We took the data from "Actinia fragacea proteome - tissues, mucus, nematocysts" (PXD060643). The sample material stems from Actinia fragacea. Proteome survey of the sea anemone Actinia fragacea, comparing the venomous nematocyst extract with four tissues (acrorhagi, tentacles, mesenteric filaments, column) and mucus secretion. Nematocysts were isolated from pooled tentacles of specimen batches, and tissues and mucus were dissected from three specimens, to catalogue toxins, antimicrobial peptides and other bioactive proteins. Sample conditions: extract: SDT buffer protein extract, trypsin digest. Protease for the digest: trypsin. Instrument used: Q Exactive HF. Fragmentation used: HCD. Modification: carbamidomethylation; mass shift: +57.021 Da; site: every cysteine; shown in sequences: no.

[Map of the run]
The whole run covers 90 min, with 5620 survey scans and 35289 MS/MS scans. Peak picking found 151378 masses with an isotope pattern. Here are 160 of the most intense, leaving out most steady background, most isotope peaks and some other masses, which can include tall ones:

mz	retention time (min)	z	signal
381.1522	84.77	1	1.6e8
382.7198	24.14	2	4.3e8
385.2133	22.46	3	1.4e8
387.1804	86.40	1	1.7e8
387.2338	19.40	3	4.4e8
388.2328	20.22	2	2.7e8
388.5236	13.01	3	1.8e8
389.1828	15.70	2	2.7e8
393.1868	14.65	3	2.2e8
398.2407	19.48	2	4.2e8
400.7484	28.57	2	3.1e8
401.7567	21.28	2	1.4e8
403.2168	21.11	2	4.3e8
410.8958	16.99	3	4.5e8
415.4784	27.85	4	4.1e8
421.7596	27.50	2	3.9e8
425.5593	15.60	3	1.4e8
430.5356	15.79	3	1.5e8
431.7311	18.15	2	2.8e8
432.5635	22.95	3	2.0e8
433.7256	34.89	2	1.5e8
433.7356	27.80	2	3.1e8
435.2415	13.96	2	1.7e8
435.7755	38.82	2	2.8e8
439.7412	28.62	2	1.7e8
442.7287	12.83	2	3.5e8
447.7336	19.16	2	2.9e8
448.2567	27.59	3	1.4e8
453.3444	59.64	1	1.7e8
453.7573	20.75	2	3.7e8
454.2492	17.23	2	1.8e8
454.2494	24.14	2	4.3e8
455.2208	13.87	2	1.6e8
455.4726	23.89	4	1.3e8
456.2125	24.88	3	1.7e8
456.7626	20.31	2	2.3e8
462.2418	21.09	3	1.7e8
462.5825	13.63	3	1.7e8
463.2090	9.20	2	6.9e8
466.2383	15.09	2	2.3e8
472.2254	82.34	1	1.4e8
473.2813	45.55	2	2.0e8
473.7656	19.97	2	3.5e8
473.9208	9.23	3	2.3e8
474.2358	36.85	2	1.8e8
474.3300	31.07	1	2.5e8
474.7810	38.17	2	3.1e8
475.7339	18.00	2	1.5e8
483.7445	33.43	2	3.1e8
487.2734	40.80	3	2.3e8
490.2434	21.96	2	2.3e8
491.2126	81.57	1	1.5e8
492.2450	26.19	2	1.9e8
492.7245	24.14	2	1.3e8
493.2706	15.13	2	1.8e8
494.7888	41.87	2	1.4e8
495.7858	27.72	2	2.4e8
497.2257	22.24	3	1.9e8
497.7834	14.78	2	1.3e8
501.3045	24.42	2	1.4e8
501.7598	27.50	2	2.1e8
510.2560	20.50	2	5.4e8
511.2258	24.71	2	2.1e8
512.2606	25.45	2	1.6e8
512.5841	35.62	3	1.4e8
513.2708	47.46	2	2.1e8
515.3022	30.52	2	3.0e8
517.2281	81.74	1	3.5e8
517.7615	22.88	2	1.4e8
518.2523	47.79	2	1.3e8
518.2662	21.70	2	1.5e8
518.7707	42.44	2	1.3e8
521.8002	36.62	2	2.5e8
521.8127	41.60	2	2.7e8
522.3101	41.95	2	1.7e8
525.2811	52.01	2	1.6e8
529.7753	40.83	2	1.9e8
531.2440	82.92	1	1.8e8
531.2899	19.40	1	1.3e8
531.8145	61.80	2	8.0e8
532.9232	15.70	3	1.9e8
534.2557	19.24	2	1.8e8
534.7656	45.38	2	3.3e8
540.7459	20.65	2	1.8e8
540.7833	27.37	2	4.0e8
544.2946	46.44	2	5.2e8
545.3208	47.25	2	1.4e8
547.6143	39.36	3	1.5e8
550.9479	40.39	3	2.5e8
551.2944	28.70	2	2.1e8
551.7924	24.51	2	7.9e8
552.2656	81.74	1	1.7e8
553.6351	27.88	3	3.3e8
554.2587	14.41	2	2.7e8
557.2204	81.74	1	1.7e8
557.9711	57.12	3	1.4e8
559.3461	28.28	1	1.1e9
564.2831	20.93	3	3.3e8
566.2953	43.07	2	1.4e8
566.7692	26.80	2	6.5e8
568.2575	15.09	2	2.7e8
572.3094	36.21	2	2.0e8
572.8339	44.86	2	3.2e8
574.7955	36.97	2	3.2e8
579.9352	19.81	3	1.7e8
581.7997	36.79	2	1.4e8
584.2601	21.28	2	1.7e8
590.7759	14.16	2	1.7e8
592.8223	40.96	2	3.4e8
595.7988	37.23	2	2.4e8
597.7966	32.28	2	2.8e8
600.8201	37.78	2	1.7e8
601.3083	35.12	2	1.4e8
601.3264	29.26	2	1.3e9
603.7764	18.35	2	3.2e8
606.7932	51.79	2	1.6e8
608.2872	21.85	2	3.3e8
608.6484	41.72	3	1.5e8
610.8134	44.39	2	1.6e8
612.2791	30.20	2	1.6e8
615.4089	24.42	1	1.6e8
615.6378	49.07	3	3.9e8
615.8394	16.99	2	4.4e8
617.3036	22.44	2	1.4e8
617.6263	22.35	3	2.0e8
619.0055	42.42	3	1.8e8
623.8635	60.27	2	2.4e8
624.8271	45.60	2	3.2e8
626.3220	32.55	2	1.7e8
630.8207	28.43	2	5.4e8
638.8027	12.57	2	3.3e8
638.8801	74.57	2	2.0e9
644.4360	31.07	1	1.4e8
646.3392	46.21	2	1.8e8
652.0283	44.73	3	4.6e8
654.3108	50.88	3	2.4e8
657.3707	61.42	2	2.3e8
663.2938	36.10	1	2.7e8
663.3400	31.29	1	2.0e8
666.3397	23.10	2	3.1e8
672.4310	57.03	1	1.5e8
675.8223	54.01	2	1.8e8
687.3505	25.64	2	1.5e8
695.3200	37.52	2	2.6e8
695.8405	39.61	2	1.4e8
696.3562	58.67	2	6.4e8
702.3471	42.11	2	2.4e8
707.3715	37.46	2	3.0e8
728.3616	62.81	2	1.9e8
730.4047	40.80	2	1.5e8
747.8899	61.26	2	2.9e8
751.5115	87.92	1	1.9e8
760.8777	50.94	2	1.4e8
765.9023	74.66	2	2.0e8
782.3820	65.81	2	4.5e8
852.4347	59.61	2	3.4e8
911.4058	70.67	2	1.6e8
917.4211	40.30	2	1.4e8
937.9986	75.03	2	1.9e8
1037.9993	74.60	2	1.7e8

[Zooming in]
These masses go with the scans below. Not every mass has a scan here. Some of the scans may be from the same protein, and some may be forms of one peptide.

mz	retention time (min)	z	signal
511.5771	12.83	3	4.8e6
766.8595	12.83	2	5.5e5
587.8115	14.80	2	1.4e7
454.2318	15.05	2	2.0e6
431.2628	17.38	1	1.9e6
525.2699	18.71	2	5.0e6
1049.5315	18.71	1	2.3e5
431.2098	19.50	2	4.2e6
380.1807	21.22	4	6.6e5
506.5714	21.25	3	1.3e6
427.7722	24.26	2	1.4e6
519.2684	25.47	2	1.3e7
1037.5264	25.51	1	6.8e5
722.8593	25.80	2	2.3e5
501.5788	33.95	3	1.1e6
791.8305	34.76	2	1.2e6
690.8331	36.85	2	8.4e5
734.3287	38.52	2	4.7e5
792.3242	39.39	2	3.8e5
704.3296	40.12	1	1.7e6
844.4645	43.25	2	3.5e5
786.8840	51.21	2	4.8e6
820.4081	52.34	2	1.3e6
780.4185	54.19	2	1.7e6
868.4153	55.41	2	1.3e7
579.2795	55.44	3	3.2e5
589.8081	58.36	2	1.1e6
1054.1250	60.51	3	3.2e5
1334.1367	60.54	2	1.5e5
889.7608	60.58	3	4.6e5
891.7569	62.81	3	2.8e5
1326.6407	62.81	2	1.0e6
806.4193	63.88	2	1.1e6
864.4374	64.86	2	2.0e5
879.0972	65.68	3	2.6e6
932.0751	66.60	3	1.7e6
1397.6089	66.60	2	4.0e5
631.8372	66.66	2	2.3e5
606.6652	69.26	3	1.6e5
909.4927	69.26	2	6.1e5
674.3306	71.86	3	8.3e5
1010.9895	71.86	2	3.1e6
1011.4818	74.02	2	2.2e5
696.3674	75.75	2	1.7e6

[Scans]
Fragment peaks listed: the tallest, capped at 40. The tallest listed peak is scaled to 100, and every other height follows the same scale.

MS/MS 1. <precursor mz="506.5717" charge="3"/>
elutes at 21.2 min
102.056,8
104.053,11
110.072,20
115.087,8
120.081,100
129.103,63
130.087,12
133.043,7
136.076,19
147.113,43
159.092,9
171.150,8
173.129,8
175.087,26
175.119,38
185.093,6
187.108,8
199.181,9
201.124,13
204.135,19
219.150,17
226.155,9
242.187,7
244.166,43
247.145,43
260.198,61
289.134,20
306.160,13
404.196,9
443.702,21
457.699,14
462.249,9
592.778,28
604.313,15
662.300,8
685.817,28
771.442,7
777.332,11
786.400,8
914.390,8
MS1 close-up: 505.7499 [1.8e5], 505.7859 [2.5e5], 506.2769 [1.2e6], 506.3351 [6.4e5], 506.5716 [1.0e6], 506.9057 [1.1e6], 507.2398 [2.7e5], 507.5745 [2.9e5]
Matched peaks:
147.113  y1 +K
244.166  y2 +P
404.196  y3 +C
604.313  y5 +VT
592.778  y10^2
685.817  y11^2 +W
662.300  b5
777.332  b6 +D
914.390  b7 +H
457.699  b7^2
129.103  y1-H2O
130.087  y1-NH3
226.155  y2-H2O
306.160  a2
173.129  internal-VT-CO
201.124  internal-VT
110.072  Imm-H
120.081  Imm-F
133.043  Imm-C(cam)
159.092  Imm-W
ID: FWGRDDHVTCPK
Chance of being right: 99%

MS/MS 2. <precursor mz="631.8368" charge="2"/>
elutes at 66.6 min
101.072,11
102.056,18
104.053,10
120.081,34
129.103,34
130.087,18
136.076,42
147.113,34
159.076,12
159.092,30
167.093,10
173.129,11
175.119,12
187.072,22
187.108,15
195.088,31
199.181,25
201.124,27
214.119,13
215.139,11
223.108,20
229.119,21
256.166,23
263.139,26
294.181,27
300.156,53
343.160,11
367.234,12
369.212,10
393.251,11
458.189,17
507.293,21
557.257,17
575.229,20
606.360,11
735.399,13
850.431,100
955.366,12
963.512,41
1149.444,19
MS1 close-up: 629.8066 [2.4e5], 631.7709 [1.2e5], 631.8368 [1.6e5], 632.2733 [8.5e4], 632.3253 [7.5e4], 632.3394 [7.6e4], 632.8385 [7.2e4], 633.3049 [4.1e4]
Matched peaks:
147.113  y1 +K
294.181  y2 +F
393.251  y3 +V
507.293  y4 +N
606.360  y5 +V
735.399  y6 +E
850.431  y7 +D
963.512  y8 +I
187.072  b2 +AD
300.156  b3 +L
129.103  y1-H2O
130.087  y1-NH3
159.076  a2
201.124  internal-DL-CO
214.119  internal-VN
229.119  internal-DL
343.160  internal-EVN
458.189  internal-DEVN
102.056  Imm-E
120.081  Imm-F
ID: ADLIDEVNVFK
Chance of being right: 99%

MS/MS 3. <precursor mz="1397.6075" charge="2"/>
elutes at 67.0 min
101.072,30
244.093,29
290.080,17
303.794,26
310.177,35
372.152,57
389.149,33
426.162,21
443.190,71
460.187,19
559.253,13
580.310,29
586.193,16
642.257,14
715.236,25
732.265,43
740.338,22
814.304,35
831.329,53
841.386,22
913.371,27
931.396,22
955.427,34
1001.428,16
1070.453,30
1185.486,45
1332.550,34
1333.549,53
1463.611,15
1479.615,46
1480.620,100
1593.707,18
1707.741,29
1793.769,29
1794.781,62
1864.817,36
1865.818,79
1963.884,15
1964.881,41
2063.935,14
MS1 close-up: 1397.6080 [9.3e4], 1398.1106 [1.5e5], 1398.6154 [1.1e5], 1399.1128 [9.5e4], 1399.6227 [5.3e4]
Matched peaks:
310.177  y2 +YK
580.310  y5 +GNV
740.338  y6 +C
841.386  y7 +T
955.427  y8 +N
1070.453  y9 +D
1185.486  y10 +D
1332.550  y11 +F
1479.615  y12 +F
1793.769  y15 +SNI
1864.817  y16 +A
1963.884  y17 +V
244.093  b2 +NE
372.152  b3 +Q
443.190  b4 +A
732.265  b6 +CE
831.329  b7 +V
1001.428  b9 +VA
426.162  b4-NH3
586.193  b5-NH3
715.236  b6-NH3
814.304  b7-NH3
913.371  b8-NH3
1707.741  b15-NH3
290.080  internal-CE
389.149  internal-CEV
460.187  internal-ACEV
101.072  Imm-Q
1333.549  y11 isotope
1794.781  y15 isotope
1865.818  y16 isotope
ID: NEQACEVVASNIFFDDNTCGNVYK
Chance of being right: 99%

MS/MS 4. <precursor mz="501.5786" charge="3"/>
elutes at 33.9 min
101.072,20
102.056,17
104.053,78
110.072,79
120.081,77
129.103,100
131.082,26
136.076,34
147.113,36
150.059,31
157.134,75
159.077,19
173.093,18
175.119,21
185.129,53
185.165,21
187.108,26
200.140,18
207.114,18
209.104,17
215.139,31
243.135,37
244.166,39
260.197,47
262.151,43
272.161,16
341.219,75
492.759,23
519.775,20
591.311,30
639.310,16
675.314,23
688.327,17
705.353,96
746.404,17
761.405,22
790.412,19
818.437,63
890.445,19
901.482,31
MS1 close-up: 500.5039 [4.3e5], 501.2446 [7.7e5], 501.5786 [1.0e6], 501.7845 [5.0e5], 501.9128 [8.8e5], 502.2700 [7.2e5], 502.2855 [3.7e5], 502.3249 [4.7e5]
Matched peaks:
147.113  y1 +K
244.166  y2 +P
341.219  y3 +P
159.077  b2 +AS
129.103  y1-H2O
131.082  a2
120.081  Imm-F
136.076  Imm-Y
ID: ASSFFKDDYTPPK
Chance of being right: 65%

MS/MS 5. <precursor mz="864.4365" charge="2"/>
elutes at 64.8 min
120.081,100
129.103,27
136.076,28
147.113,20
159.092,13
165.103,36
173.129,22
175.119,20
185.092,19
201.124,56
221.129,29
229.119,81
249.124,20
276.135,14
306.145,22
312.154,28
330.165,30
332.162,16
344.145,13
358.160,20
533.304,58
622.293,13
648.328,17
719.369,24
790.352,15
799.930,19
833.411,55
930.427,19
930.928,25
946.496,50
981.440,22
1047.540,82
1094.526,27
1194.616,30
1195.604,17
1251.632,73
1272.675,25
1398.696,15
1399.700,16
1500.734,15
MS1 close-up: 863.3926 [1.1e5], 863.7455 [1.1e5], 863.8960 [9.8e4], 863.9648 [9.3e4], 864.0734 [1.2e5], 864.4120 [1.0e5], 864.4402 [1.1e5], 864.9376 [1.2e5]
Matched peaks:
175.119  y1 +R
533.304  y5
648.328  y6 +D
719.369  y7 +A
833.411  y8 +N
946.496  y9 +L
1047.540  y10 +T
1194.616  y11 +F
1251.632  y12 +G
1398.696  y13 +F
229.119  b2 +VE
330.165  b3 +T
312.154  b3-H2O
201.124  a2
221.129  internal-TF-CO
249.124  internal-TF
306.145  internal-TFG
120.081  Imm-F
1399.700  y13 isotope
ID: VETFGFTLNADGTSLR
Chance of being right: 99%

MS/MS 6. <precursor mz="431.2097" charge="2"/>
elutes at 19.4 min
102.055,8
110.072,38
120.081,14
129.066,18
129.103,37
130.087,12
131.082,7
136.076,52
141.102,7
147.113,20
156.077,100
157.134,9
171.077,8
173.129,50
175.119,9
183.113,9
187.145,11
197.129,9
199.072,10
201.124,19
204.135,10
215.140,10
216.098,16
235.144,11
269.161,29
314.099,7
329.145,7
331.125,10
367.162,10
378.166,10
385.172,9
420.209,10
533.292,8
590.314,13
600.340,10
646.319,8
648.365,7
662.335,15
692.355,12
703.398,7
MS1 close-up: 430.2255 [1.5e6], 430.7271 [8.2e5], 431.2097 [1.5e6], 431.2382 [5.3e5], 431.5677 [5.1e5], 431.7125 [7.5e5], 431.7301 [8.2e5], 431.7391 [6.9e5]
Matched peaks:
147.113  y1 +K
204.135  y2 +G
646.319  y6
216.098  b3 +TGG
331.125  b4 +D
129.103  y1-H2O
130.087  y1-NH3
131.082  a2
ID: TGGDVPMGK
Chance of being right: 65%

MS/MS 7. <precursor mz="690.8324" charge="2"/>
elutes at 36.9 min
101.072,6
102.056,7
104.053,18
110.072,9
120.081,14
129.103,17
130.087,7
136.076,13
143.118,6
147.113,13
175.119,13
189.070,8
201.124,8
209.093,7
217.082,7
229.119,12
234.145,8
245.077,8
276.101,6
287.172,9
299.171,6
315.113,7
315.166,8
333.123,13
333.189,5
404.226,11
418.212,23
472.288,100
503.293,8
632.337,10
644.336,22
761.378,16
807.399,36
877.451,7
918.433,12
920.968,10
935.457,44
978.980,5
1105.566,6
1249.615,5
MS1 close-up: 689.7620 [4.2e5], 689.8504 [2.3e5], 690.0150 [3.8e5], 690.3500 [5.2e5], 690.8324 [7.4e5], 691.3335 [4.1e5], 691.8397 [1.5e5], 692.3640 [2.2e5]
Matched peaks:
175.119  y1 +R
472.288  y4 +PSL
644.336  y6 +GD
807.399  y7 +Y
935.457  y8 +Q
1105.566  y10 +GI
1249.615  y12 +GS
189.070  b2 +MG
276.101  b3 +S
333.123  b4 +G
918.433  y8-NH3
315.113  b4-H2O
201.124  internal-SL
299.171  internal-GIQ
315.166  internal-GSGI
101.072  Imm-Q
104.053  Imm-M
136.076  Imm-Y
ID: MGSGIQYGDPSLR
Chance of being right: 99%

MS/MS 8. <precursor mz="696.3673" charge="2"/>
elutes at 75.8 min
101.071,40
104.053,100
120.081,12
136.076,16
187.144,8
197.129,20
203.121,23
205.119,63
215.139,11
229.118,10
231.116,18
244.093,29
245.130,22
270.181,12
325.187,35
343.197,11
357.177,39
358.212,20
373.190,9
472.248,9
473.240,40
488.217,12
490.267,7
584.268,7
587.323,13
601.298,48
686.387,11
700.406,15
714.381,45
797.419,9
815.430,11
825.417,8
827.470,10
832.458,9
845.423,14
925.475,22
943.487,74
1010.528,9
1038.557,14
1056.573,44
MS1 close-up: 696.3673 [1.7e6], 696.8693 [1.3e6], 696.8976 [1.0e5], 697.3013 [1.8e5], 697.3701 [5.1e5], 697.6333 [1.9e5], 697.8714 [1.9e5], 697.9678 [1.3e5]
Matched peaks:
205.119  y2 +VS
215.139  b2 +IT
343.197  b3 +Q
587.323  b5 +PF
700.406  b6 +L
815.430  b7 +D
943.487  b8 +Q
1056.573  b9 +L
197.129  b2-H2O
325.187  b3-H2O
797.419  b7-H2O
925.475  b8-H2O
1038.557  b9-H2O
187.144  a2
203.121  internal-MV-CO
229.118  internal-LD
231.116  internal-MV
244.093  internal-DQ
245.130  internal-PF
357.177  internal-LDQ
358.212  internal-PFL
373.190  internal-QPF
473.240  internal-PFLD
488.217  internal-DQLM
601.298  internal-PFLDQ
714.381  internal-PFLDQL
101.071  Imm-Q
104.053  Imm-M
120.081  Imm-F
ID: ITQPFLDQLMVS
Chance of being right: 99%

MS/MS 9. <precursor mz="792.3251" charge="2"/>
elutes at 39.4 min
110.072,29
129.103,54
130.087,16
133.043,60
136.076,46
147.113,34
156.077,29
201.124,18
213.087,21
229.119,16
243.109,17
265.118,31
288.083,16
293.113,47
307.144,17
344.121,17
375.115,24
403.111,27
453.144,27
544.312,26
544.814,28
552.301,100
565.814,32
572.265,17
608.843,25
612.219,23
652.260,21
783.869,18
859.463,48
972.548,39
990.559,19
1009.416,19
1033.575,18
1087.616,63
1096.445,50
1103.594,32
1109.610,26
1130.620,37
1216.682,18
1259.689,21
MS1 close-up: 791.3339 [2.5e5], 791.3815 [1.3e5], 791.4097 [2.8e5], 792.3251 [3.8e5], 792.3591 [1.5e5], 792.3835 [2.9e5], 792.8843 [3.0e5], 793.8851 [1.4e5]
Matched peaks:
147.113  y1 +K
307.144  y2 +C
652.260  y5 +TDE
1009.416  y8 +DEL
1096.445  y9 +S
375.115  b4
129.103  y1-H2O
130.087  y1-NH3
133.043  Imm-C(cam)
ID: SN[Deamidated]GDLSDELTDECK
Chance of being right: 90%

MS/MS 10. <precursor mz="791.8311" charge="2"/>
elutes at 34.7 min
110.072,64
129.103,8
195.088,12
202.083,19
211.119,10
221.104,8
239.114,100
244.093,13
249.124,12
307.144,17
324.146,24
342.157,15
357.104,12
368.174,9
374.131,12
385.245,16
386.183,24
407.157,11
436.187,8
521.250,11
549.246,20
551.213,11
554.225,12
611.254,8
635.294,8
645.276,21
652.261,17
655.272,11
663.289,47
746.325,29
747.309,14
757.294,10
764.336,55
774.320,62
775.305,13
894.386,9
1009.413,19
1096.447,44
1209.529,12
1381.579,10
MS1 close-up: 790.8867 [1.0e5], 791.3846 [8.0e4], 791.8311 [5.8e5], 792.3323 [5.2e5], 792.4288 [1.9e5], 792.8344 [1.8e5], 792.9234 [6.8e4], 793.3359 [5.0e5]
Against scan 9, the neutral mass is about 0.99 Da lighter. Recurring here: that scan's y2, y5, y8 and y9. Moved by the same mass: that scan's b4 to 374.131.
Matched peaks:
307.144  y2 +CK
436.187  y3 +E
551.213  y4 +D
652.261  y5 +T
894.386  y7 +EL
1009.413  y8 +D
1096.447  y9 +S
1209.529  y10 +L
1381.579  y12 +GD
202.083  b2 +SN
374.131  b4 +GD
129.103  y1-H2O
357.104  b4-NH3
ID: SNGDLSDELTDECK
Chance of being right: 99%

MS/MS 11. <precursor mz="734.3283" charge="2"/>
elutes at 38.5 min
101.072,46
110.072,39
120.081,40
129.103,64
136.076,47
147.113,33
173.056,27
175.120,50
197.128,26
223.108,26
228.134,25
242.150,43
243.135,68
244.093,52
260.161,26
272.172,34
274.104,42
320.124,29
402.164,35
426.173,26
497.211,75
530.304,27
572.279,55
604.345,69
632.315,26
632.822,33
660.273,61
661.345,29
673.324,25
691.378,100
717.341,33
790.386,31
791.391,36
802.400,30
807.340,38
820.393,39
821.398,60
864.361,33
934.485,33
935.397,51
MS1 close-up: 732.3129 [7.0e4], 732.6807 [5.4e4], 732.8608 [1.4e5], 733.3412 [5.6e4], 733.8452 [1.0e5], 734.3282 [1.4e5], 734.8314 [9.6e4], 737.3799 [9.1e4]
Matched peaks:
260.161  y2 +QL
426.173  b4
497.211  b5 +A
660.273  b6 +Y
807.340  b7 +F
864.361  b8 +G
935.397  b9 +A
242.150  y2-H2O
243.135  y2-NH3
274.104  internal-TGD
402.164  internal-TGDQ
101.072  Imm-Q
110.072  Imm-H
120.081  Imm-F
136.076  Imm-Y
ID: SSHNAYFGATGDQL
Chance of being right: 99%

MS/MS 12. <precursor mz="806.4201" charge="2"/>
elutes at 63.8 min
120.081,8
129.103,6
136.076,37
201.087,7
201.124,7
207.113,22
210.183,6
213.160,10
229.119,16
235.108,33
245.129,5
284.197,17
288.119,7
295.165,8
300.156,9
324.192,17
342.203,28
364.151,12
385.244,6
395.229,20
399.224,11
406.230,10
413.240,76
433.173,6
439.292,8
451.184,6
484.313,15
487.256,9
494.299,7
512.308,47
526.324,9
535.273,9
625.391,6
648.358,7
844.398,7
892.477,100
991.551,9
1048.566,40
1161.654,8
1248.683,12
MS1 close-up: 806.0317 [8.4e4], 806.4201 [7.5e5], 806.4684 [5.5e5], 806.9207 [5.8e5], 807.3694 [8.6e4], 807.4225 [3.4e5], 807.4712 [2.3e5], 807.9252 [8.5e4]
Matched peaks: -
ID: none found

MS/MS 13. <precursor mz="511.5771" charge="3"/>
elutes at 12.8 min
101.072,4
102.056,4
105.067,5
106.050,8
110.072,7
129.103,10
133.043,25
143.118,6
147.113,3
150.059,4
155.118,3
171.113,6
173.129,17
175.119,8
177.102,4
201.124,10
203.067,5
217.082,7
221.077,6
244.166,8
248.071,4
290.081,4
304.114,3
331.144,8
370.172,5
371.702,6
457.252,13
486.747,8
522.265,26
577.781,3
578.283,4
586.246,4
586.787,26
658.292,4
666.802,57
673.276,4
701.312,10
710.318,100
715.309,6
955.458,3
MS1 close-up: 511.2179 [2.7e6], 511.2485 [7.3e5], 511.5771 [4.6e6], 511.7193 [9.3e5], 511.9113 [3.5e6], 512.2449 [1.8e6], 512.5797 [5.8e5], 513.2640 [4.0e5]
Matched peaks:
175.119  y1 +R
457.252  y4 +PNA
371.702  y6^2 +RE
486.747  y8^2 +TE
522.265  y9^2 +A
586.787  y10^2 +E
666.802  y11^2 +C
710.318  y12^2 +S
201.124  b2 +LS
955.458  y8-NH3
577.781  y10-H2O^2
658.292  y11-NH3^2
701.312  y12-H2O^2
173.129  a2
248.071  internal-SC
290.081  internal-CE
102.056  Imm-E
133.043  Imm-C(cam)
578.283  y10-H2O^2 isotope
ID: LSCEATEREPNAR
Chance of being right: 99%

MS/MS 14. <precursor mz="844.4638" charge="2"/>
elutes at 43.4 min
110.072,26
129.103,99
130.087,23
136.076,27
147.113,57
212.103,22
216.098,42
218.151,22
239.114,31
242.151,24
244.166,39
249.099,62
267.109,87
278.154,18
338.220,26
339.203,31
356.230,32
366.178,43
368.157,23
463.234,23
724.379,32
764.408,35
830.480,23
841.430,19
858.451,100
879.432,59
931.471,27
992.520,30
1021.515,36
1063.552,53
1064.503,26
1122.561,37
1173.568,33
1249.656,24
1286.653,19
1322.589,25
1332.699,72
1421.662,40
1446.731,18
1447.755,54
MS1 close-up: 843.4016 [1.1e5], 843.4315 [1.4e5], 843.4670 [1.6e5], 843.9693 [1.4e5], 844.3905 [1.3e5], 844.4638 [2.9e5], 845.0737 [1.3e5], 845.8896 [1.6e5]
Matched peaks:
147.113  y1 +K
218.151  y2 +A
463.234  y4 +NM
858.451  y8
1021.515  y9 +Y
1122.561  y10 +T
1332.699  y12 +PL
1446.731  y13 +N
356.230  b3 +KLN
830.480  b7
129.103  y1-H2O
130.087  y1-NH3
841.430  y8-NH3
338.220  b3-H2O
339.203  b3-NH3
136.076  Imm-Y
ID: KLNPLTYPQGLNMAK
Chance of being right: 99%

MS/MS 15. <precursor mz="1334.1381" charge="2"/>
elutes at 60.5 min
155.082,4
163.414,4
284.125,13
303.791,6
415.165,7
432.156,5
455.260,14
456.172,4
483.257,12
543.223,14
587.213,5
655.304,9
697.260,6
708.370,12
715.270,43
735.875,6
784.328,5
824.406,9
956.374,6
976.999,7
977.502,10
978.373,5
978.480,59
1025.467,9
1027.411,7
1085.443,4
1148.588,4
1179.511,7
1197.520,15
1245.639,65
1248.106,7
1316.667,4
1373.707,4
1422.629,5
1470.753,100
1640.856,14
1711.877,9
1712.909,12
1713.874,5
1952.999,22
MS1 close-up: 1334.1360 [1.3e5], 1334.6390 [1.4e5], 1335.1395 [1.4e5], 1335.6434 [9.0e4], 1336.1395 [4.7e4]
Matched peaks:
824.406  y8
978.480  y10 +PG
1148.588  y12 +GL
1245.639  y13 +P
1316.667  y14 +A
1373.707  y15 +G
1470.753  y16 +P
735.875  y16^2
1640.856  y18 +GL
1711.877  y19 +A
1952.999  y22 +P[Oxidation]GA
976.999  y22^2
1248.106  y28^2
456.172  b5
587.213  b6 +M
715.270  b8 +GA
956.374  b11 +P[Oxidation]GA
1027.411  b12 +A
1197.520  b14 +GL
1422.629  b17 +PGA
697.260  b8-H2O
1179.511  b14-H2O
155.082  internal-PG
284.125  internal-PGE
415.165  internal-PGEM
483.257  internal-P[Oxidation]GAAGL
543.223  internal-PGEMGA
977.502  y22^2 isotope
ID: GDPGEMGAP[Oxidation]GAAGLPGAPGLPGPPGPM[Oxidation]GPR
Chance of being right: 85%

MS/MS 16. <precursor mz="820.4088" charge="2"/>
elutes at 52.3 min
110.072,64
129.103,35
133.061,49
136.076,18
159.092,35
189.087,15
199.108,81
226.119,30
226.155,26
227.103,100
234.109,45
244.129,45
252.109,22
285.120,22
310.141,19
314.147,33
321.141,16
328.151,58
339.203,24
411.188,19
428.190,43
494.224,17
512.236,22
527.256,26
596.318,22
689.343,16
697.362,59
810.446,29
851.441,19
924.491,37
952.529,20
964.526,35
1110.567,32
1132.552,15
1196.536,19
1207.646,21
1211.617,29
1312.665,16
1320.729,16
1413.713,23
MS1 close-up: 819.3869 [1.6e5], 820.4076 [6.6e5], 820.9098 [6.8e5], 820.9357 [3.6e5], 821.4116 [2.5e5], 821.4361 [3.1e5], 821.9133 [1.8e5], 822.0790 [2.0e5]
Matched peaks:
314.147  y3 +HAS
428.190  y4 +N
527.256  y5 +V
697.362  y7 +GL
810.446  y8 +I
924.491  y9 +N
1110.567  y10 +W
1211.617  y11 +T
1312.665  y12 +T
1413.713  y13 +T
227.103  b2 +PE
328.151  b3 +T
310.141  b3-H2O
411.188  b4-H2O
512.236  b5-H2O
199.108  a2
252.109  internal-NH
110.072  Imm-H
159.092  Imm-W
ID: PETTTWNIGLVNHAS
Chance of being right: 99%

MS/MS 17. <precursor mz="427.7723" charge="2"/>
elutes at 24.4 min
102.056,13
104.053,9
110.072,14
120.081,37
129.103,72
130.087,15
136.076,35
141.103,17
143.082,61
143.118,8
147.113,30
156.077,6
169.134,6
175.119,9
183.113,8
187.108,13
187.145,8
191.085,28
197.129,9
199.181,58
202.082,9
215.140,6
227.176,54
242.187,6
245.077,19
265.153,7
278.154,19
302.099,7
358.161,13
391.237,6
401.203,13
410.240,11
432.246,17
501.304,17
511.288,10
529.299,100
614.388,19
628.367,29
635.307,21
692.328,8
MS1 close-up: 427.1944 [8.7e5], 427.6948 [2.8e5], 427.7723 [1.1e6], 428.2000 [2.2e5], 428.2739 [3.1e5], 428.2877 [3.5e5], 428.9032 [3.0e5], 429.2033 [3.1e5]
Matched peaks:
147.113  y1 +K
432.246  y4 +PTS
529.299  y5 +P
265.153  y5^2
628.367  y6 +V
227.176  b2 +IL
129.103  y1-H2O
130.087  y1-NH3
511.288  y5-H2O
199.181  a2
ID: ILVPPTSK
Chance of being right: 98%

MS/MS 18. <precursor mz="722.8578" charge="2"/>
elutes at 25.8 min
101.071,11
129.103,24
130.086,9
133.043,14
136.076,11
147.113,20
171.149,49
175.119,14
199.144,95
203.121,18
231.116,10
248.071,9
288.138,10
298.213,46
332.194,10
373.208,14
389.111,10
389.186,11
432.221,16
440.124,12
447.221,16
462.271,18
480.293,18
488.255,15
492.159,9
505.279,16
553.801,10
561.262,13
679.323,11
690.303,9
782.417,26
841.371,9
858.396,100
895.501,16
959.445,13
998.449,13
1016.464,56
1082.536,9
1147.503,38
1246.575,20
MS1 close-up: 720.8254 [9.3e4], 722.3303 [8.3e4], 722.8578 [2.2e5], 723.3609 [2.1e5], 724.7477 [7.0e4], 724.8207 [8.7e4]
Matched peaks:
147.113  y1 +K
432.221  y5
561.262  y6 +E
690.303  y7 +E
858.396  y9 +PA
959.445  y10 +T
1016.464  y11 +G
1147.503  y12 +M
1246.575  y13 +V
199.144  b2 +VV
298.213  b3 +V
129.103  y1-H2O
130.086  y1-NH3
841.371  y9-NH3
998.449  y11-H2O
171.149  a2
203.121  internal-VM-CO
231.116  internal-VM
288.138  internal-VMG
389.186  internal-VMGT
ID: VVVMGTPAEEGNGGK
Chance of being right: 99%

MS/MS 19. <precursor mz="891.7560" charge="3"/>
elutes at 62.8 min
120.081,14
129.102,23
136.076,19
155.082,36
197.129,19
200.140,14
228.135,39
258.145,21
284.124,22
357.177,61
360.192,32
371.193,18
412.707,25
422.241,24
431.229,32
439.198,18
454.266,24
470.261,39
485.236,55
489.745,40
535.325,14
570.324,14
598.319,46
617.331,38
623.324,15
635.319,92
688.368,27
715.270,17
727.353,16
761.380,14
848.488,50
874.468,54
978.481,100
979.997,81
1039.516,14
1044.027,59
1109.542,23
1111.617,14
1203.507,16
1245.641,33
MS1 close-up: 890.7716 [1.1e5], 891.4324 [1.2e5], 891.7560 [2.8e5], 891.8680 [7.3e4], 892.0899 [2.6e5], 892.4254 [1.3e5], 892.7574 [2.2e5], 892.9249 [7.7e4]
Matched peaks: -
ID: unknown

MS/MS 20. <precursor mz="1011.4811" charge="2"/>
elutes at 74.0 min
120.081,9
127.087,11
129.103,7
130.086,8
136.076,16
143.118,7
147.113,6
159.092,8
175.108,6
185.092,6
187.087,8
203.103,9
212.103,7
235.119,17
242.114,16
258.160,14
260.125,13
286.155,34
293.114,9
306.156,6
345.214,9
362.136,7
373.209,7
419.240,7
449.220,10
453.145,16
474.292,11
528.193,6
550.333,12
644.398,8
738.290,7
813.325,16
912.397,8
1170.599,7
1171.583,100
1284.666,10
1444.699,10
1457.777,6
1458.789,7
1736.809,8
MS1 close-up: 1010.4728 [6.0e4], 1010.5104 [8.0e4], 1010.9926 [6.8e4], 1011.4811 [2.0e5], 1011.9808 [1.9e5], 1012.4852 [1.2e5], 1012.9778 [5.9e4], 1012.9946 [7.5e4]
Matched peaks:
147.113  y1 +K
474.292  y4 +DVL
644.398  y6 +AV
1171.583  y11
1284.666  y12 +I
1444.699  y13 +C
1736.809  y15 +YE
286.155  b2 +VW
449.220  b3 +Y
738.290  b5 +EC
129.103  y1-H2O
130.086  y1-NH3
258.160  a2
293.114  internal-YE
453.145  internal-YEC
528.193  internal-PDEAN[Deamidated]
136.076  Imm-Y
159.092  Imm-W
ID: VWYECIPDEAN[Deamidated]AVDVLK
Chance of being right: 90%

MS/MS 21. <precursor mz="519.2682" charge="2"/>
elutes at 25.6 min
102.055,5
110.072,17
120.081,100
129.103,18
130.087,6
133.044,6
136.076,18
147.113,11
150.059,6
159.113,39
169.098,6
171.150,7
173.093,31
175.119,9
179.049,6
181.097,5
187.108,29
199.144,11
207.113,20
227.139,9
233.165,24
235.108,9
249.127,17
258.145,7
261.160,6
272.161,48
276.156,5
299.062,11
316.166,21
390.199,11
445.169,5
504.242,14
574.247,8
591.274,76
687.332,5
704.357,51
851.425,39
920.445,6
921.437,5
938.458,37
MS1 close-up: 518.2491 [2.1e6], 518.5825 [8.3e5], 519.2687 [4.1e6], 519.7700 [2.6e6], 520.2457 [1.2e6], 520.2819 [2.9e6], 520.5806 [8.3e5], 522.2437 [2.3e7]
Matched peaks:
147.113  y1 +K
276.156  y2 +E
390.199  y3 +N
504.242  y4 +N
591.274  y5 +S
704.357  y6 +L
851.425  y7 +F
938.458  y8 +S
187.108  b2 +VS
129.103  y1-H2O
130.087  y1-NH3
258.145  y2-H2O
574.247  y5-NH3
687.332  y6-NH3
920.445  y8-H2O
921.437  y8-NH3
169.098  b2-H2O
316.166  b3-H2O
159.113  a2
207.113  internal-SF-CO
233.165  internal-FL-CO
235.108  internal-SF
261.160  internal-FL
445.169  internal-SNNE
102.055  Imm-E
120.081  Imm-F
ID: VSFLSNNEK
Chance of being right: 99%

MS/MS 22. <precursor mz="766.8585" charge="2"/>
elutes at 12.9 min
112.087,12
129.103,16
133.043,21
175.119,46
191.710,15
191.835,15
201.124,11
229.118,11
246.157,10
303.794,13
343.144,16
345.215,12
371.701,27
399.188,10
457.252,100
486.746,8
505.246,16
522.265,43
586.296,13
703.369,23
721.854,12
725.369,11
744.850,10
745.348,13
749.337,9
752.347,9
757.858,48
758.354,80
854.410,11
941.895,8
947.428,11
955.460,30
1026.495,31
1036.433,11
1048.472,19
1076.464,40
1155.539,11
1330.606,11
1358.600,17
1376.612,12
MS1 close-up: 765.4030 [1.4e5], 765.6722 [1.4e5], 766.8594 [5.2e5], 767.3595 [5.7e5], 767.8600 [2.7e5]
The same neutral mass as scan 13, at another charge and at about the same time. Recurring here: that scan's b2, y1, y4, y6^2, y8^2 and y9^2.
Matched peaks:
175.119  y1 +R
246.157  y2 +A
457.252  y4 +PN
586.296  y5 +E
371.701  y6^2 +R
486.746  y8^2 +TE
522.265  y9^2 +A
201.124  b2 +LS
947.428  b8
1076.464  b9 +E
1358.600  b12 +PNA
725.369  y6-NH3
854.410  y7-NH3
955.460  y8-NH3
1026.495  y9-NH3
1155.539  y10-NH3
343.144  b3-H2O
1048.472  a9
1330.606  a12
757.858  parent-H2O^2
758.354  parent-NH3^2
112.087  Imm-R-NH3
133.043  Imm-C(cam)
ID: LSCEATEREPNAR
Chance of being right: 99%

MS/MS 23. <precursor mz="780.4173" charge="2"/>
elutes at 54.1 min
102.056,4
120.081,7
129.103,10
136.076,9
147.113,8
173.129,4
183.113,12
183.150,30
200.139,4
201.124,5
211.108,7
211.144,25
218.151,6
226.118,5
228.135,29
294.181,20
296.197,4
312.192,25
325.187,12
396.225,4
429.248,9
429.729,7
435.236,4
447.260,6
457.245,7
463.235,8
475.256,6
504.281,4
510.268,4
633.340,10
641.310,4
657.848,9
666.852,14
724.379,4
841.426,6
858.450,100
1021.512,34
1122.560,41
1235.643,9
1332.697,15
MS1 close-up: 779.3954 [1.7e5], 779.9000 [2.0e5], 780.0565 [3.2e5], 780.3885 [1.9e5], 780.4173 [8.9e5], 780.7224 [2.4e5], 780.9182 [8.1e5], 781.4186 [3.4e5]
Compared with scan 14, the neutral mass is about 128.09 Da lighter. The peaks in common include scan 14's y1, y2, y4, y8, y9, y10 and y12. Moved by the same mass: that scan's b3 to 228.135 (b2 here).
Matched peaks:
147.113  y1 +K
218.151  y2 +A
463.235  y4 +NM
633.340  y6 +GL
858.450  y8 +PQ
429.729  y8^2
1021.512  y9 +Y
1122.560  y10 +T
1235.643  y11 +L
1332.697  y12 +P
666.852  y12^2
228.135  b2 +LN
325.187  b3 +P
129.103  y1-H2O
201.124  y2-NH3
841.426  y8-NH3
657.848  y12-H2O^2
211.108  b2-NH3
200.139  a2
183.150  internal-PL-CO
211.144  internal-PL
226.118  internal-PQ
294.181  internal-PLT-H2O
312.192  internal-PLT
396.225  internal-PQGL
475.256  internal-PLTY
510.268  internal-PQGLN
641.310  internal-PQGLNM
136.076  Imm-Y
ID: LNPLTYPQGLNMAK
Chance of being right: 99%

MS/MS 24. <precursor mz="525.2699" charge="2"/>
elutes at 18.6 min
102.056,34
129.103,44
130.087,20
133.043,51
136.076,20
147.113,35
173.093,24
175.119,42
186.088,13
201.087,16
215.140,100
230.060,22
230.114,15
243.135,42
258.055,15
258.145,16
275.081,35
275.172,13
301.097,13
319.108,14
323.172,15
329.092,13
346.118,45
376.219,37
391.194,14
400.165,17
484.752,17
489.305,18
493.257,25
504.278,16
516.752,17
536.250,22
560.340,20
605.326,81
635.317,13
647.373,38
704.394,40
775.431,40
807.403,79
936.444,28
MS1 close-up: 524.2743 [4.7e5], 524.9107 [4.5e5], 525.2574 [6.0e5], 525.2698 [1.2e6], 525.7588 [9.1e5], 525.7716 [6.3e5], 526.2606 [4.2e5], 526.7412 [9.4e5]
Matched peaks:
147.113  y1 +K
275.172  y2 +Q
376.219  y3 +T
489.305  y4 +L
560.340  y5 +A
647.373  y6 +S
807.403  y7 +C
936.444  y8 +E
243.135  b2 +LE
129.103  y1-H2O
130.087  y1-NH3
258.145  y2-NH3
215.140  a2
516.752  parent-NH3^2
301.097  internal-CSA-H2O
319.108  internal-CSA
102.056  Imm-E
133.043  Imm-C(cam)
ID: LECSALTQK
Chance of being right: 99%

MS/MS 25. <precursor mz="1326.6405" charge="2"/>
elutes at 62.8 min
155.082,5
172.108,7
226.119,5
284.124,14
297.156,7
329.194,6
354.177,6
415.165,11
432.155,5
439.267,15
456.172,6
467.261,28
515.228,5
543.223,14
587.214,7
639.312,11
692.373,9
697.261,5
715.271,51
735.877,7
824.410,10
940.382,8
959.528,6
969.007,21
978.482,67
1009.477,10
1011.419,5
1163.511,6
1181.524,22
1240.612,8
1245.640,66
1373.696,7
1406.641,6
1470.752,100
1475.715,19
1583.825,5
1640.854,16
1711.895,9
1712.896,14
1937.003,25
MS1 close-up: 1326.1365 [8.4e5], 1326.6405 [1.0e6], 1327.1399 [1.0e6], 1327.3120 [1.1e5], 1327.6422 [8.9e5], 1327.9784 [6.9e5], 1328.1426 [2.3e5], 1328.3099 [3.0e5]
Matched peaks:
329.194  y3 +GPR
824.410  y8
978.482  y10 +PG
1245.640  y13 +PGL
1373.696  y15 +GA
1470.752  y16 +P
735.877  y16^2
1583.825  y17 +L
1640.854  y18 +G
1711.895  y19 +A
1937.003  y22 +PGA
969.007  y22^2
456.172  b5
587.214  b6 +M
715.271  b8 +GA
940.382  b11 +PGA
1011.419  b12 +A
1181.524  b14 +GL
1406.641  b17 +PGA
697.261  b8-H2O
1163.511  b14-H2O
155.082  internal-PG
226.119  internal-GAP
284.124  internal-PGE
297.156  internal-APGA
354.177  internal-PGAAG
415.165  internal-PGEM
467.261  internal-PGAAGL
543.223  internal-PGEMGA
1712.896  y19 isotope
ID: GDPGEMGAPGAAGLPGAPGLPGPP[Oxidation]GPMGPR picked at isotope +1
Chance of being right: 60%
Competing matches: GDPGEMGAPGAAGLPGAPGLPGPPGPM[Oxidation]GPR picked at isotope +1, probability 15%

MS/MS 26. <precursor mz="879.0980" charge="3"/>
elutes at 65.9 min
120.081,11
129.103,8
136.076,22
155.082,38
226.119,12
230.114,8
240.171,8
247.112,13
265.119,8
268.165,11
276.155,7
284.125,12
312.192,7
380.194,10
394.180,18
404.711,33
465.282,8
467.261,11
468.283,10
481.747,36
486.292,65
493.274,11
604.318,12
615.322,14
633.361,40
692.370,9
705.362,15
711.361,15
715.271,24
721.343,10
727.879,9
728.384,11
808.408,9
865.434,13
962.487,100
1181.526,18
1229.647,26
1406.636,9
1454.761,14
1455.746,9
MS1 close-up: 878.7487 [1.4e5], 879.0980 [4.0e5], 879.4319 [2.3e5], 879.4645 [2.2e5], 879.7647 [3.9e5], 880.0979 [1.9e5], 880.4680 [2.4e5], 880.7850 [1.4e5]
Matched peaks:
711.361  y7
808.408  y8 +P
404.711  y8^2
865.434  y9 +G
962.487  y10 +P
481.747  y10^2
1229.647  y13 +PGL
615.322  y13^2
1454.761  y16 +PGA
727.879  y16^2
715.271  b8
1181.526  b14
1406.636  b17 +PGA
155.082  internal-PG
226.119  internal-GAP
268.165  internal-GLP
284.125  internal-PGE
380.194  internal-PGAPG
467.261  internal-PGAAGL
493.274  internal-PGAPGL
728.384  y16^2 isotope
ID: GDPGEMGAPGAAGLPGAPGLPGPPGPMGPR
Chance of being right: 60%

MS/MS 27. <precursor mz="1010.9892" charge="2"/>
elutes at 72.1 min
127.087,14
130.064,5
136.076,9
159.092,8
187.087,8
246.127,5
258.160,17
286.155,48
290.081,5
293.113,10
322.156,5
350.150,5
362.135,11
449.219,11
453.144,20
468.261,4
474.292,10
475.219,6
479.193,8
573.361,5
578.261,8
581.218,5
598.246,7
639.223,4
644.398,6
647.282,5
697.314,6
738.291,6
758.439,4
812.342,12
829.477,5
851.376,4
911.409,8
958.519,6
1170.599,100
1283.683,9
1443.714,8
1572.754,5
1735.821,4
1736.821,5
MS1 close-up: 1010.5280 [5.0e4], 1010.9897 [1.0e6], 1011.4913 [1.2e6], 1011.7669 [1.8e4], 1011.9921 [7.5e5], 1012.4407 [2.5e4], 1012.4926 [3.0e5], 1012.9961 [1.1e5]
Compared with scan 20, the neutral mass is about 0.98 Da lighter. Shared peaks include that scan's b2, b3, b5, y4 and y6. Moved by the same mass: scan 20's y11 to 1170.599, y12 to 1283.683, y13 to 1443.714, y15 to 1735.821.
Matched peaks:
474.292  y4
573.361  y5 +V
644.398  y6 +A
758.439  y7 +N
829.477  y8 +A
958.519  y9 +E
1170.599  y11 +PD
1283.683  y12 +I
1443.714  y13 +C
1572.754  y14 +E
1735.821  y15 +Y
286.155  b2 +VW
449.219  b3 +Y
578.261  b4 +E
738.291  b5 +C
851.376  b6 +I
258.160  a2
290.081  internal-EC
293.113  internal-YE
322.156  internal-WY-CO
350.150  internal-WY
453.144  internal-YEC
479.193  internal-WYE
598.246  internal-PDEANA
639.223  internal-WYEC
136.076  Imm-Y
159.092  Imm-W
1736.821  y15 isotope
ID: VWYECIPDEANAVDVLK
Chance of being right: 99%

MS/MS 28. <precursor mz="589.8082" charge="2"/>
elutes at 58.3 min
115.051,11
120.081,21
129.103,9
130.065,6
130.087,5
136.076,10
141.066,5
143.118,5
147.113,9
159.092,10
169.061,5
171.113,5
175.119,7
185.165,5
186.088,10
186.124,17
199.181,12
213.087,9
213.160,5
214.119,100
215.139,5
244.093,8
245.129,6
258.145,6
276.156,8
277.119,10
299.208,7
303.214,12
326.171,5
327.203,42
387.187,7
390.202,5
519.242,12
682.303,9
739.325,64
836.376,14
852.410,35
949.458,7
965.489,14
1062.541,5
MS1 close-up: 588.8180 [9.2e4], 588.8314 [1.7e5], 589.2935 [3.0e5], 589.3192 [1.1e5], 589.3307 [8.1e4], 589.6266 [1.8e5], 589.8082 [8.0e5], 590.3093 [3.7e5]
Matched peaks:
147.113  y1 +K
682.303  y6
739.325  y7 +G
852.410  y8 +L
965.489  y9 +L
214.119  b2 +NV
327.203  b3 +L
129.103  y1-H2O
130.087  y1-NH3
186.124  a2
299.208  a3
143.118  internal-LG-CO
171.113  internal-LG
185.165  internal-VL-CO
213.160  internal-VL
387.187  internal-LGTN[Deamidated]
ID: NVLLGTN[Deamidated]M[Oxidation]TAK
Chance of being right: 90%

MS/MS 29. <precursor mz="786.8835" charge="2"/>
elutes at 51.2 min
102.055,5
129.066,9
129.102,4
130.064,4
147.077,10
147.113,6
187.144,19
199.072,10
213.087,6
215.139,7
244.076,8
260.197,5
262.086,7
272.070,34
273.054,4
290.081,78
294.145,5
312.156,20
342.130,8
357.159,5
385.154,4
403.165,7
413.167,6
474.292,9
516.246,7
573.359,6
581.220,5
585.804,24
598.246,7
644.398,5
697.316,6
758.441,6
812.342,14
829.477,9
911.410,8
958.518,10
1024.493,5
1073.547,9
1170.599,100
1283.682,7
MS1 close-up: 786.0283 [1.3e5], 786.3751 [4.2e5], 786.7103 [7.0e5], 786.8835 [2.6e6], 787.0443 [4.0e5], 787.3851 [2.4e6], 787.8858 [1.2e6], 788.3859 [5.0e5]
Relative to scan 27, this peptide measures about 448.21 Da lighter. The peaks in common include scan 27's y4, y5, y6, y7, y8, y9, y11 and y12. Shifted by that mass: scan 27's b5 to 290.081 (b2 here), b6 to 403.165 (b3 here).
Matched peaks:
147.113  y1 +K
260.197  y2 +L
474.292  y4 +DV
573.359  y5 +V
644.398  y6 +A
758.441  y7 +N
829.477  y8 +A
958.518  y9 +E
1073.547  y10 +D
1170.599  y11 +P
585.804  y11^2
1283.682  y12 +I
290.081  b2 +EC
403.165  b3 +I
129.102  y1-H2O
272.070  b2-H2O
385.154  b3-H2O
102.055  a1
262.086  a2
213.087  internal-PD
342.130  internal-PDE
413.167  internal-PDEA
598.246  internal-PDEANA
ID: ECIPDEANAVDVLK
Chance of being right: 99%

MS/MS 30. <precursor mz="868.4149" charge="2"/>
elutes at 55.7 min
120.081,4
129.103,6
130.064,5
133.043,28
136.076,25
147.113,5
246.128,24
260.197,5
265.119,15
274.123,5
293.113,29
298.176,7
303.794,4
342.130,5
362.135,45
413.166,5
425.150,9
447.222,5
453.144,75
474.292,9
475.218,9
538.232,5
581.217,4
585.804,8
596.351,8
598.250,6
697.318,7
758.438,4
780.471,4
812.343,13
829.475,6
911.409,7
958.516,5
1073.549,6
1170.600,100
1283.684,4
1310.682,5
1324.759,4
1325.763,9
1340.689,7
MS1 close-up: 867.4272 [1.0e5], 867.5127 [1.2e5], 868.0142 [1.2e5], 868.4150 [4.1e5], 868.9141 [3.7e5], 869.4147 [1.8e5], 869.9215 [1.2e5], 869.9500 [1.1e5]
Against scan 29, this peptide measures about 163.06 Da heavier. The peaks in common include scan 29's y4, y7, y8, y9, y10, y11, y11^2 and y12. Moved by the same mass: that scan's b2 to 453.144 (b3 here).
Matched peaks:
147.113  y1 +K
260.197  y2 +L
474.292  y4 +DV
758.438  y7 +NAV
829.475  y8 +A
958.516  y9 +E
1073.549  y10 +D
1170.600  y11 +P
585.804  y11^2
1283.684  y12 +I
293.113  b2 +YE
453.144  b3 +C
129.103  y1-H2O
265.119  a2
425.150  a3
246.128  internal-CI-CO
274.123  internal-CI
342.130  internal-PDE
413.166  internal-PDEA
598.250  internal-PDEANA
133.043  Imm-C(cam)
136.076  Imm-Y
ID: YECIPDEANAVDVLK
Chance of being right: 99%

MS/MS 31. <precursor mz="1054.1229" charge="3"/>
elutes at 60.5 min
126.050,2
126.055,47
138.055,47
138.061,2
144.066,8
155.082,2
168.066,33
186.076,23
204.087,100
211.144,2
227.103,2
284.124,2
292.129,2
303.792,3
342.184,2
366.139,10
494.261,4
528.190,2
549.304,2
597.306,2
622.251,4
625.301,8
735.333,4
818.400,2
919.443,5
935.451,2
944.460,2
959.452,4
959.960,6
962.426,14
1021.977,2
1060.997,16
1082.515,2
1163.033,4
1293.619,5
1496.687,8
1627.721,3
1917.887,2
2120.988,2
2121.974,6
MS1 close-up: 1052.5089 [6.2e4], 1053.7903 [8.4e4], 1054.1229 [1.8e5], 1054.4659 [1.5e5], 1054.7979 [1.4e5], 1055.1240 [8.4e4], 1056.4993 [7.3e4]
Matched peaks:
622.251  y5
735.333  y6 +I
935.451  y8 +TV
1082.515  y9 +F
1293.619  y11 +PN
155.082  b2 +GP
284.124  b3 +E
494.261  b5 +PI
625.301  b6 +M
597.306  a6
138.055  HexNAc fragment oxonium
144.066  HexNAc fragment oxonium
168.066  HexNAc-2H2O oxonium
186.076  HexNAc-H2O oxonium
204.087  HexNAc oxonium
366.139  HexHexNAc oxonium
528.190  Hex2HexNAc oxonium
959.452  Y0^2
1060.997  Y1^2
2120.988  Y1
211.144  internal-PI
227.103  internal-PE
342.184  internal-PIM
959.960  Y0^2 isotope
2121.974  Y1 isotope
ID: GPEPIMPNFTVICEGEK with an N-glycan of about 1241 Da, composition not settled, taking the precursor as the M+1 isotope peak
Chance of being right: 90%

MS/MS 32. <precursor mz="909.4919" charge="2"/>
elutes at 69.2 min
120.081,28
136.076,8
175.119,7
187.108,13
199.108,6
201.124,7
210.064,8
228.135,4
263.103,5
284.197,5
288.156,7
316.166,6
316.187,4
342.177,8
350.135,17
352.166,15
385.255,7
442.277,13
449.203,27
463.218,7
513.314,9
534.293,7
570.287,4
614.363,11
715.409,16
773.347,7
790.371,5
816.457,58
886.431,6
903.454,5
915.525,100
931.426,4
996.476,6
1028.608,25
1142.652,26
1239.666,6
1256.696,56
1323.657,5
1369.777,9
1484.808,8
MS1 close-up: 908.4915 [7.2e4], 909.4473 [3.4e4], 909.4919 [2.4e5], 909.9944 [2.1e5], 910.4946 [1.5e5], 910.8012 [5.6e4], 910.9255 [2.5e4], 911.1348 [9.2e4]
Matched peaks:
175.119  y1 +R
385.255  y3 +PI
442.277  y4 +G
513.314  y5 +A
614.363  y6 +T
715.409  y7 +T
816.457  y8 +T
915.525  y9 +V
1028.608  y10 +I
1142.652  y11 +N
1256.696  y12 +N
1369.777  y13 +I
1484.808  y14 +D
187.108  b2 +VS
449.203  b4 +FD
790.371  b7 +INN
903.454  b8 +I
1239.666  y12-NH3
316.166  b3-H2O
773.347  b7-NH3
886.431  b8-NH3
201.124  internal-VT
228.135  internal-IN
263.103  internal-FD
342.177  internal-INN
350.135  internal-SFD
463.218  internal-SFDI
120.081  Imm-F
ID: VSFDINNIVTTTAGPIR
Chance of being right: 99%

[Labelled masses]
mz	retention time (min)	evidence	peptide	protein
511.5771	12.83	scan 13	LSCEATEREPNAR	Fascin (A0A6P8I187)
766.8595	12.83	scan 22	LSCEATEREPNAR	Fascin (A0A6P8I187)
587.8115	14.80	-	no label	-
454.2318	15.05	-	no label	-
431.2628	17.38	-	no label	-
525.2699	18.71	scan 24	LECSALTQK	Ras-related C3 botulinum toxin substrate 1 (A0A6P8IPL5)
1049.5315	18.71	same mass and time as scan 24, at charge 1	LECSALTQK	Ras-related C3 botulinum toxin substrate 1 (A0A6P8IPL5)
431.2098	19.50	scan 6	TGGDVPMGK (uncertain)	Acetyl-coenzyme A synthetase (A0A6P8H1G6), if the peptide is right
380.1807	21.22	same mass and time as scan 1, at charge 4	FWGRDDHVTCPK	Cuticle collagen 1-like (A0A6P8IDG1)
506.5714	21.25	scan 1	FWGRDDHVTCPK	Cuticle collagen 1-like (A0A6P8IDG1)
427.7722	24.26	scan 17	ILVPPTSK	a variant or close relative of receptor protein-tyrosine kinase (A0A6P8H4Q2)
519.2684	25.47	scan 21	VSFLSNNEK	Fascin (A0A6P8I187)
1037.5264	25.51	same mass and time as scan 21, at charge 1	VSFLSNNEK	Fascin (A0A6P8I187)
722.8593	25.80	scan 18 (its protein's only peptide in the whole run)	VVVMGTPAEEGNGGK	Peptidase M20 domain-containing protein 2 (A0A6P8IHE1) (rests on one peptide)
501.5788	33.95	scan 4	ASSFFKDDYTPPK (uncertain)	Acetyl-coenzyme A synthetase (A0A6P8H1G6), if the peptide is right
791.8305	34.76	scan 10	SNGDLSDELTDECK	Fascin (A0A6P8I187)
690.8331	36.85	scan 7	MGSGIQYGDPSLR	small monomeric GTPase (A0A6P8HZA6)
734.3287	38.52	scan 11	SSHNAYFGATGDQL	Fascin (A0A6P8I187)
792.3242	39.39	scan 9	SN[Deamidated]GDLSDELTDECK	Fascin (A0A6P8I187)
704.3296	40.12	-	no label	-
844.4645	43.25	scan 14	KLNPLTYPQGLNMAK	Ras-related C3 botulinum toxin substrate 1 (A0A6P8IPL5)
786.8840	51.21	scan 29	ECIPDEANAVDVLK	Cuticle collagen 1-like (A0A6P8IDG1)
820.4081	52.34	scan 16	PETTTWNIGLVNHAS	Fascin (A0A6P8I187)
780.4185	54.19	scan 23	LNPLTYPQGLNMAK	Ras-related C3 botulinum toxin substrate 1 (A0A6P8IPL5)
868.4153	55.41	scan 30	YECIPDEANAVDVLK	Cuticle collagen 1-like (A0A6P8IDG1)
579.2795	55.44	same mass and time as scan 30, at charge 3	YECIPDEANAVDVLK	Cuticle collagen 1-like (A0A6P8IDG1)
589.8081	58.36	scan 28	NVLLGTN[Deamidated]M[Oxidation]TAK	receptor protein-tyrosine kinase (A0A6P8H4Q2)
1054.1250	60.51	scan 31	GPEPIMPNFTVICEGEK carrying about 1241 Da of N-glycan of unsettled composition, taking the precursor as the M+1 isotope peak	Cuticle collagen 1-like (A0A6P8IDG1)
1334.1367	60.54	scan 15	GDPGEMGAP[Oxidation]GAAGLPGAPGLPGPPGPM[Oxidation]GPR	Cuticle collagen 1-like (A0A6P8IDG1)
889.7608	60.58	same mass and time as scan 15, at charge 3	GDPGEMGAP[Oxidation]GAAGLPGAPGLPGPPGPM[Oxidation]GPR	Cuticle collagen 1-like (A0A6P8IDG1)
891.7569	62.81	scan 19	no label	-
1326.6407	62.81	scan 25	GDPGEMGAPGAAGLPGAPGLPGPP[Oxidation]GPMGPR picked at isotope +1 (uncertain)	Cuticle collagen 1-like (A0A6P8IDG1), if the peptide is right
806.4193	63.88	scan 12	no label	-
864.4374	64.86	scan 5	VETFGFTLNADGTSLR	Fascin (A0A6P8I187)
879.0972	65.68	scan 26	GDPGEMGAPGAAGLPGAPGLPGPPGPMGPR (uncertain)	Cuticle collagen 1-like (A0A6P8IDG1), if the peptide is right
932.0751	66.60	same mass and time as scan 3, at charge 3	NEQACEVVASNIFFDDNTCGNVYK	Cuticle collagen 1-like (A0A6P8IDG1)
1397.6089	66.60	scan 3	NEQACEVVASNIFFDDNTCGNVYK	Cuticle collagen 1-like (A0A6P8IDG1)
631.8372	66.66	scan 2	ADLIDEVNVFK	Tripartite motif-containing protein 3-like (A0A6P8IHF7)
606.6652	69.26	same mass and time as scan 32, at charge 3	VSFDINNIVTTTAGPIR	Uncharacterized protein LOC116305862 (A0A6P8IX77)
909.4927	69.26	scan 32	VSFDINNIVTTTAGPIR	Uncharacterized protein LOC116305862 (A0A6P8IX77)
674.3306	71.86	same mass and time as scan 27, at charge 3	VWYECIPDEANAVDVLK	Cuticle collagen 1-like (A0A6P8IDG1)
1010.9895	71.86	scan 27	VWYECIPDEANAVDVLK	Cuticle collagen 1-like (A0A6P8IDG1)
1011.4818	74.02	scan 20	VWYECIPDEAN[Deamidated]AVDVLK	Cuticle collagen 1-like (A0A6P8IDG1)
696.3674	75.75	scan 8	ITQPFLDQLMVS	Cuticle collagen 1-like (A0A6P8IDG1)

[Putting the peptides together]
- Scans 1, 3, 8, 15, 20, 27, 29, 30 and 31: 8 peptides of Cuticle collagen 1-like (LOC116299669, A0A6P8IDG1, Actinia tenebrosa). These scans cover residues 39-50, 125-171, 188-199, 227-250 and 254-270 of its 292 residues. Scans 25 and 26 may belong here too.
- Scans 5, 9, 10, 11, 13, 16, 21 and 22: 6 peptides of Fascin (LOC116297236, A0A6P8I187, Actinia tenebrosa). These scans cover residues 2-16, 21-36, 69-81, 95-108, 185-198 and 290-298 of its 479 residues.
- Scans 14, 23 and 24: 3 peptides of Ras-related C3 botulinum toxin substrate 1 (LOC116303415, A0A6P8IPL5, Actinia tenebrosa). These scans cover residues 133-147 and 155-163 of its 193 residues.
- Scans 17 and 28: 2 peptides of receptor protein-tyrosine kinase (LOC116287949, A0A6P8H4Q2, Actinia tenebrosa) or of its close relatives.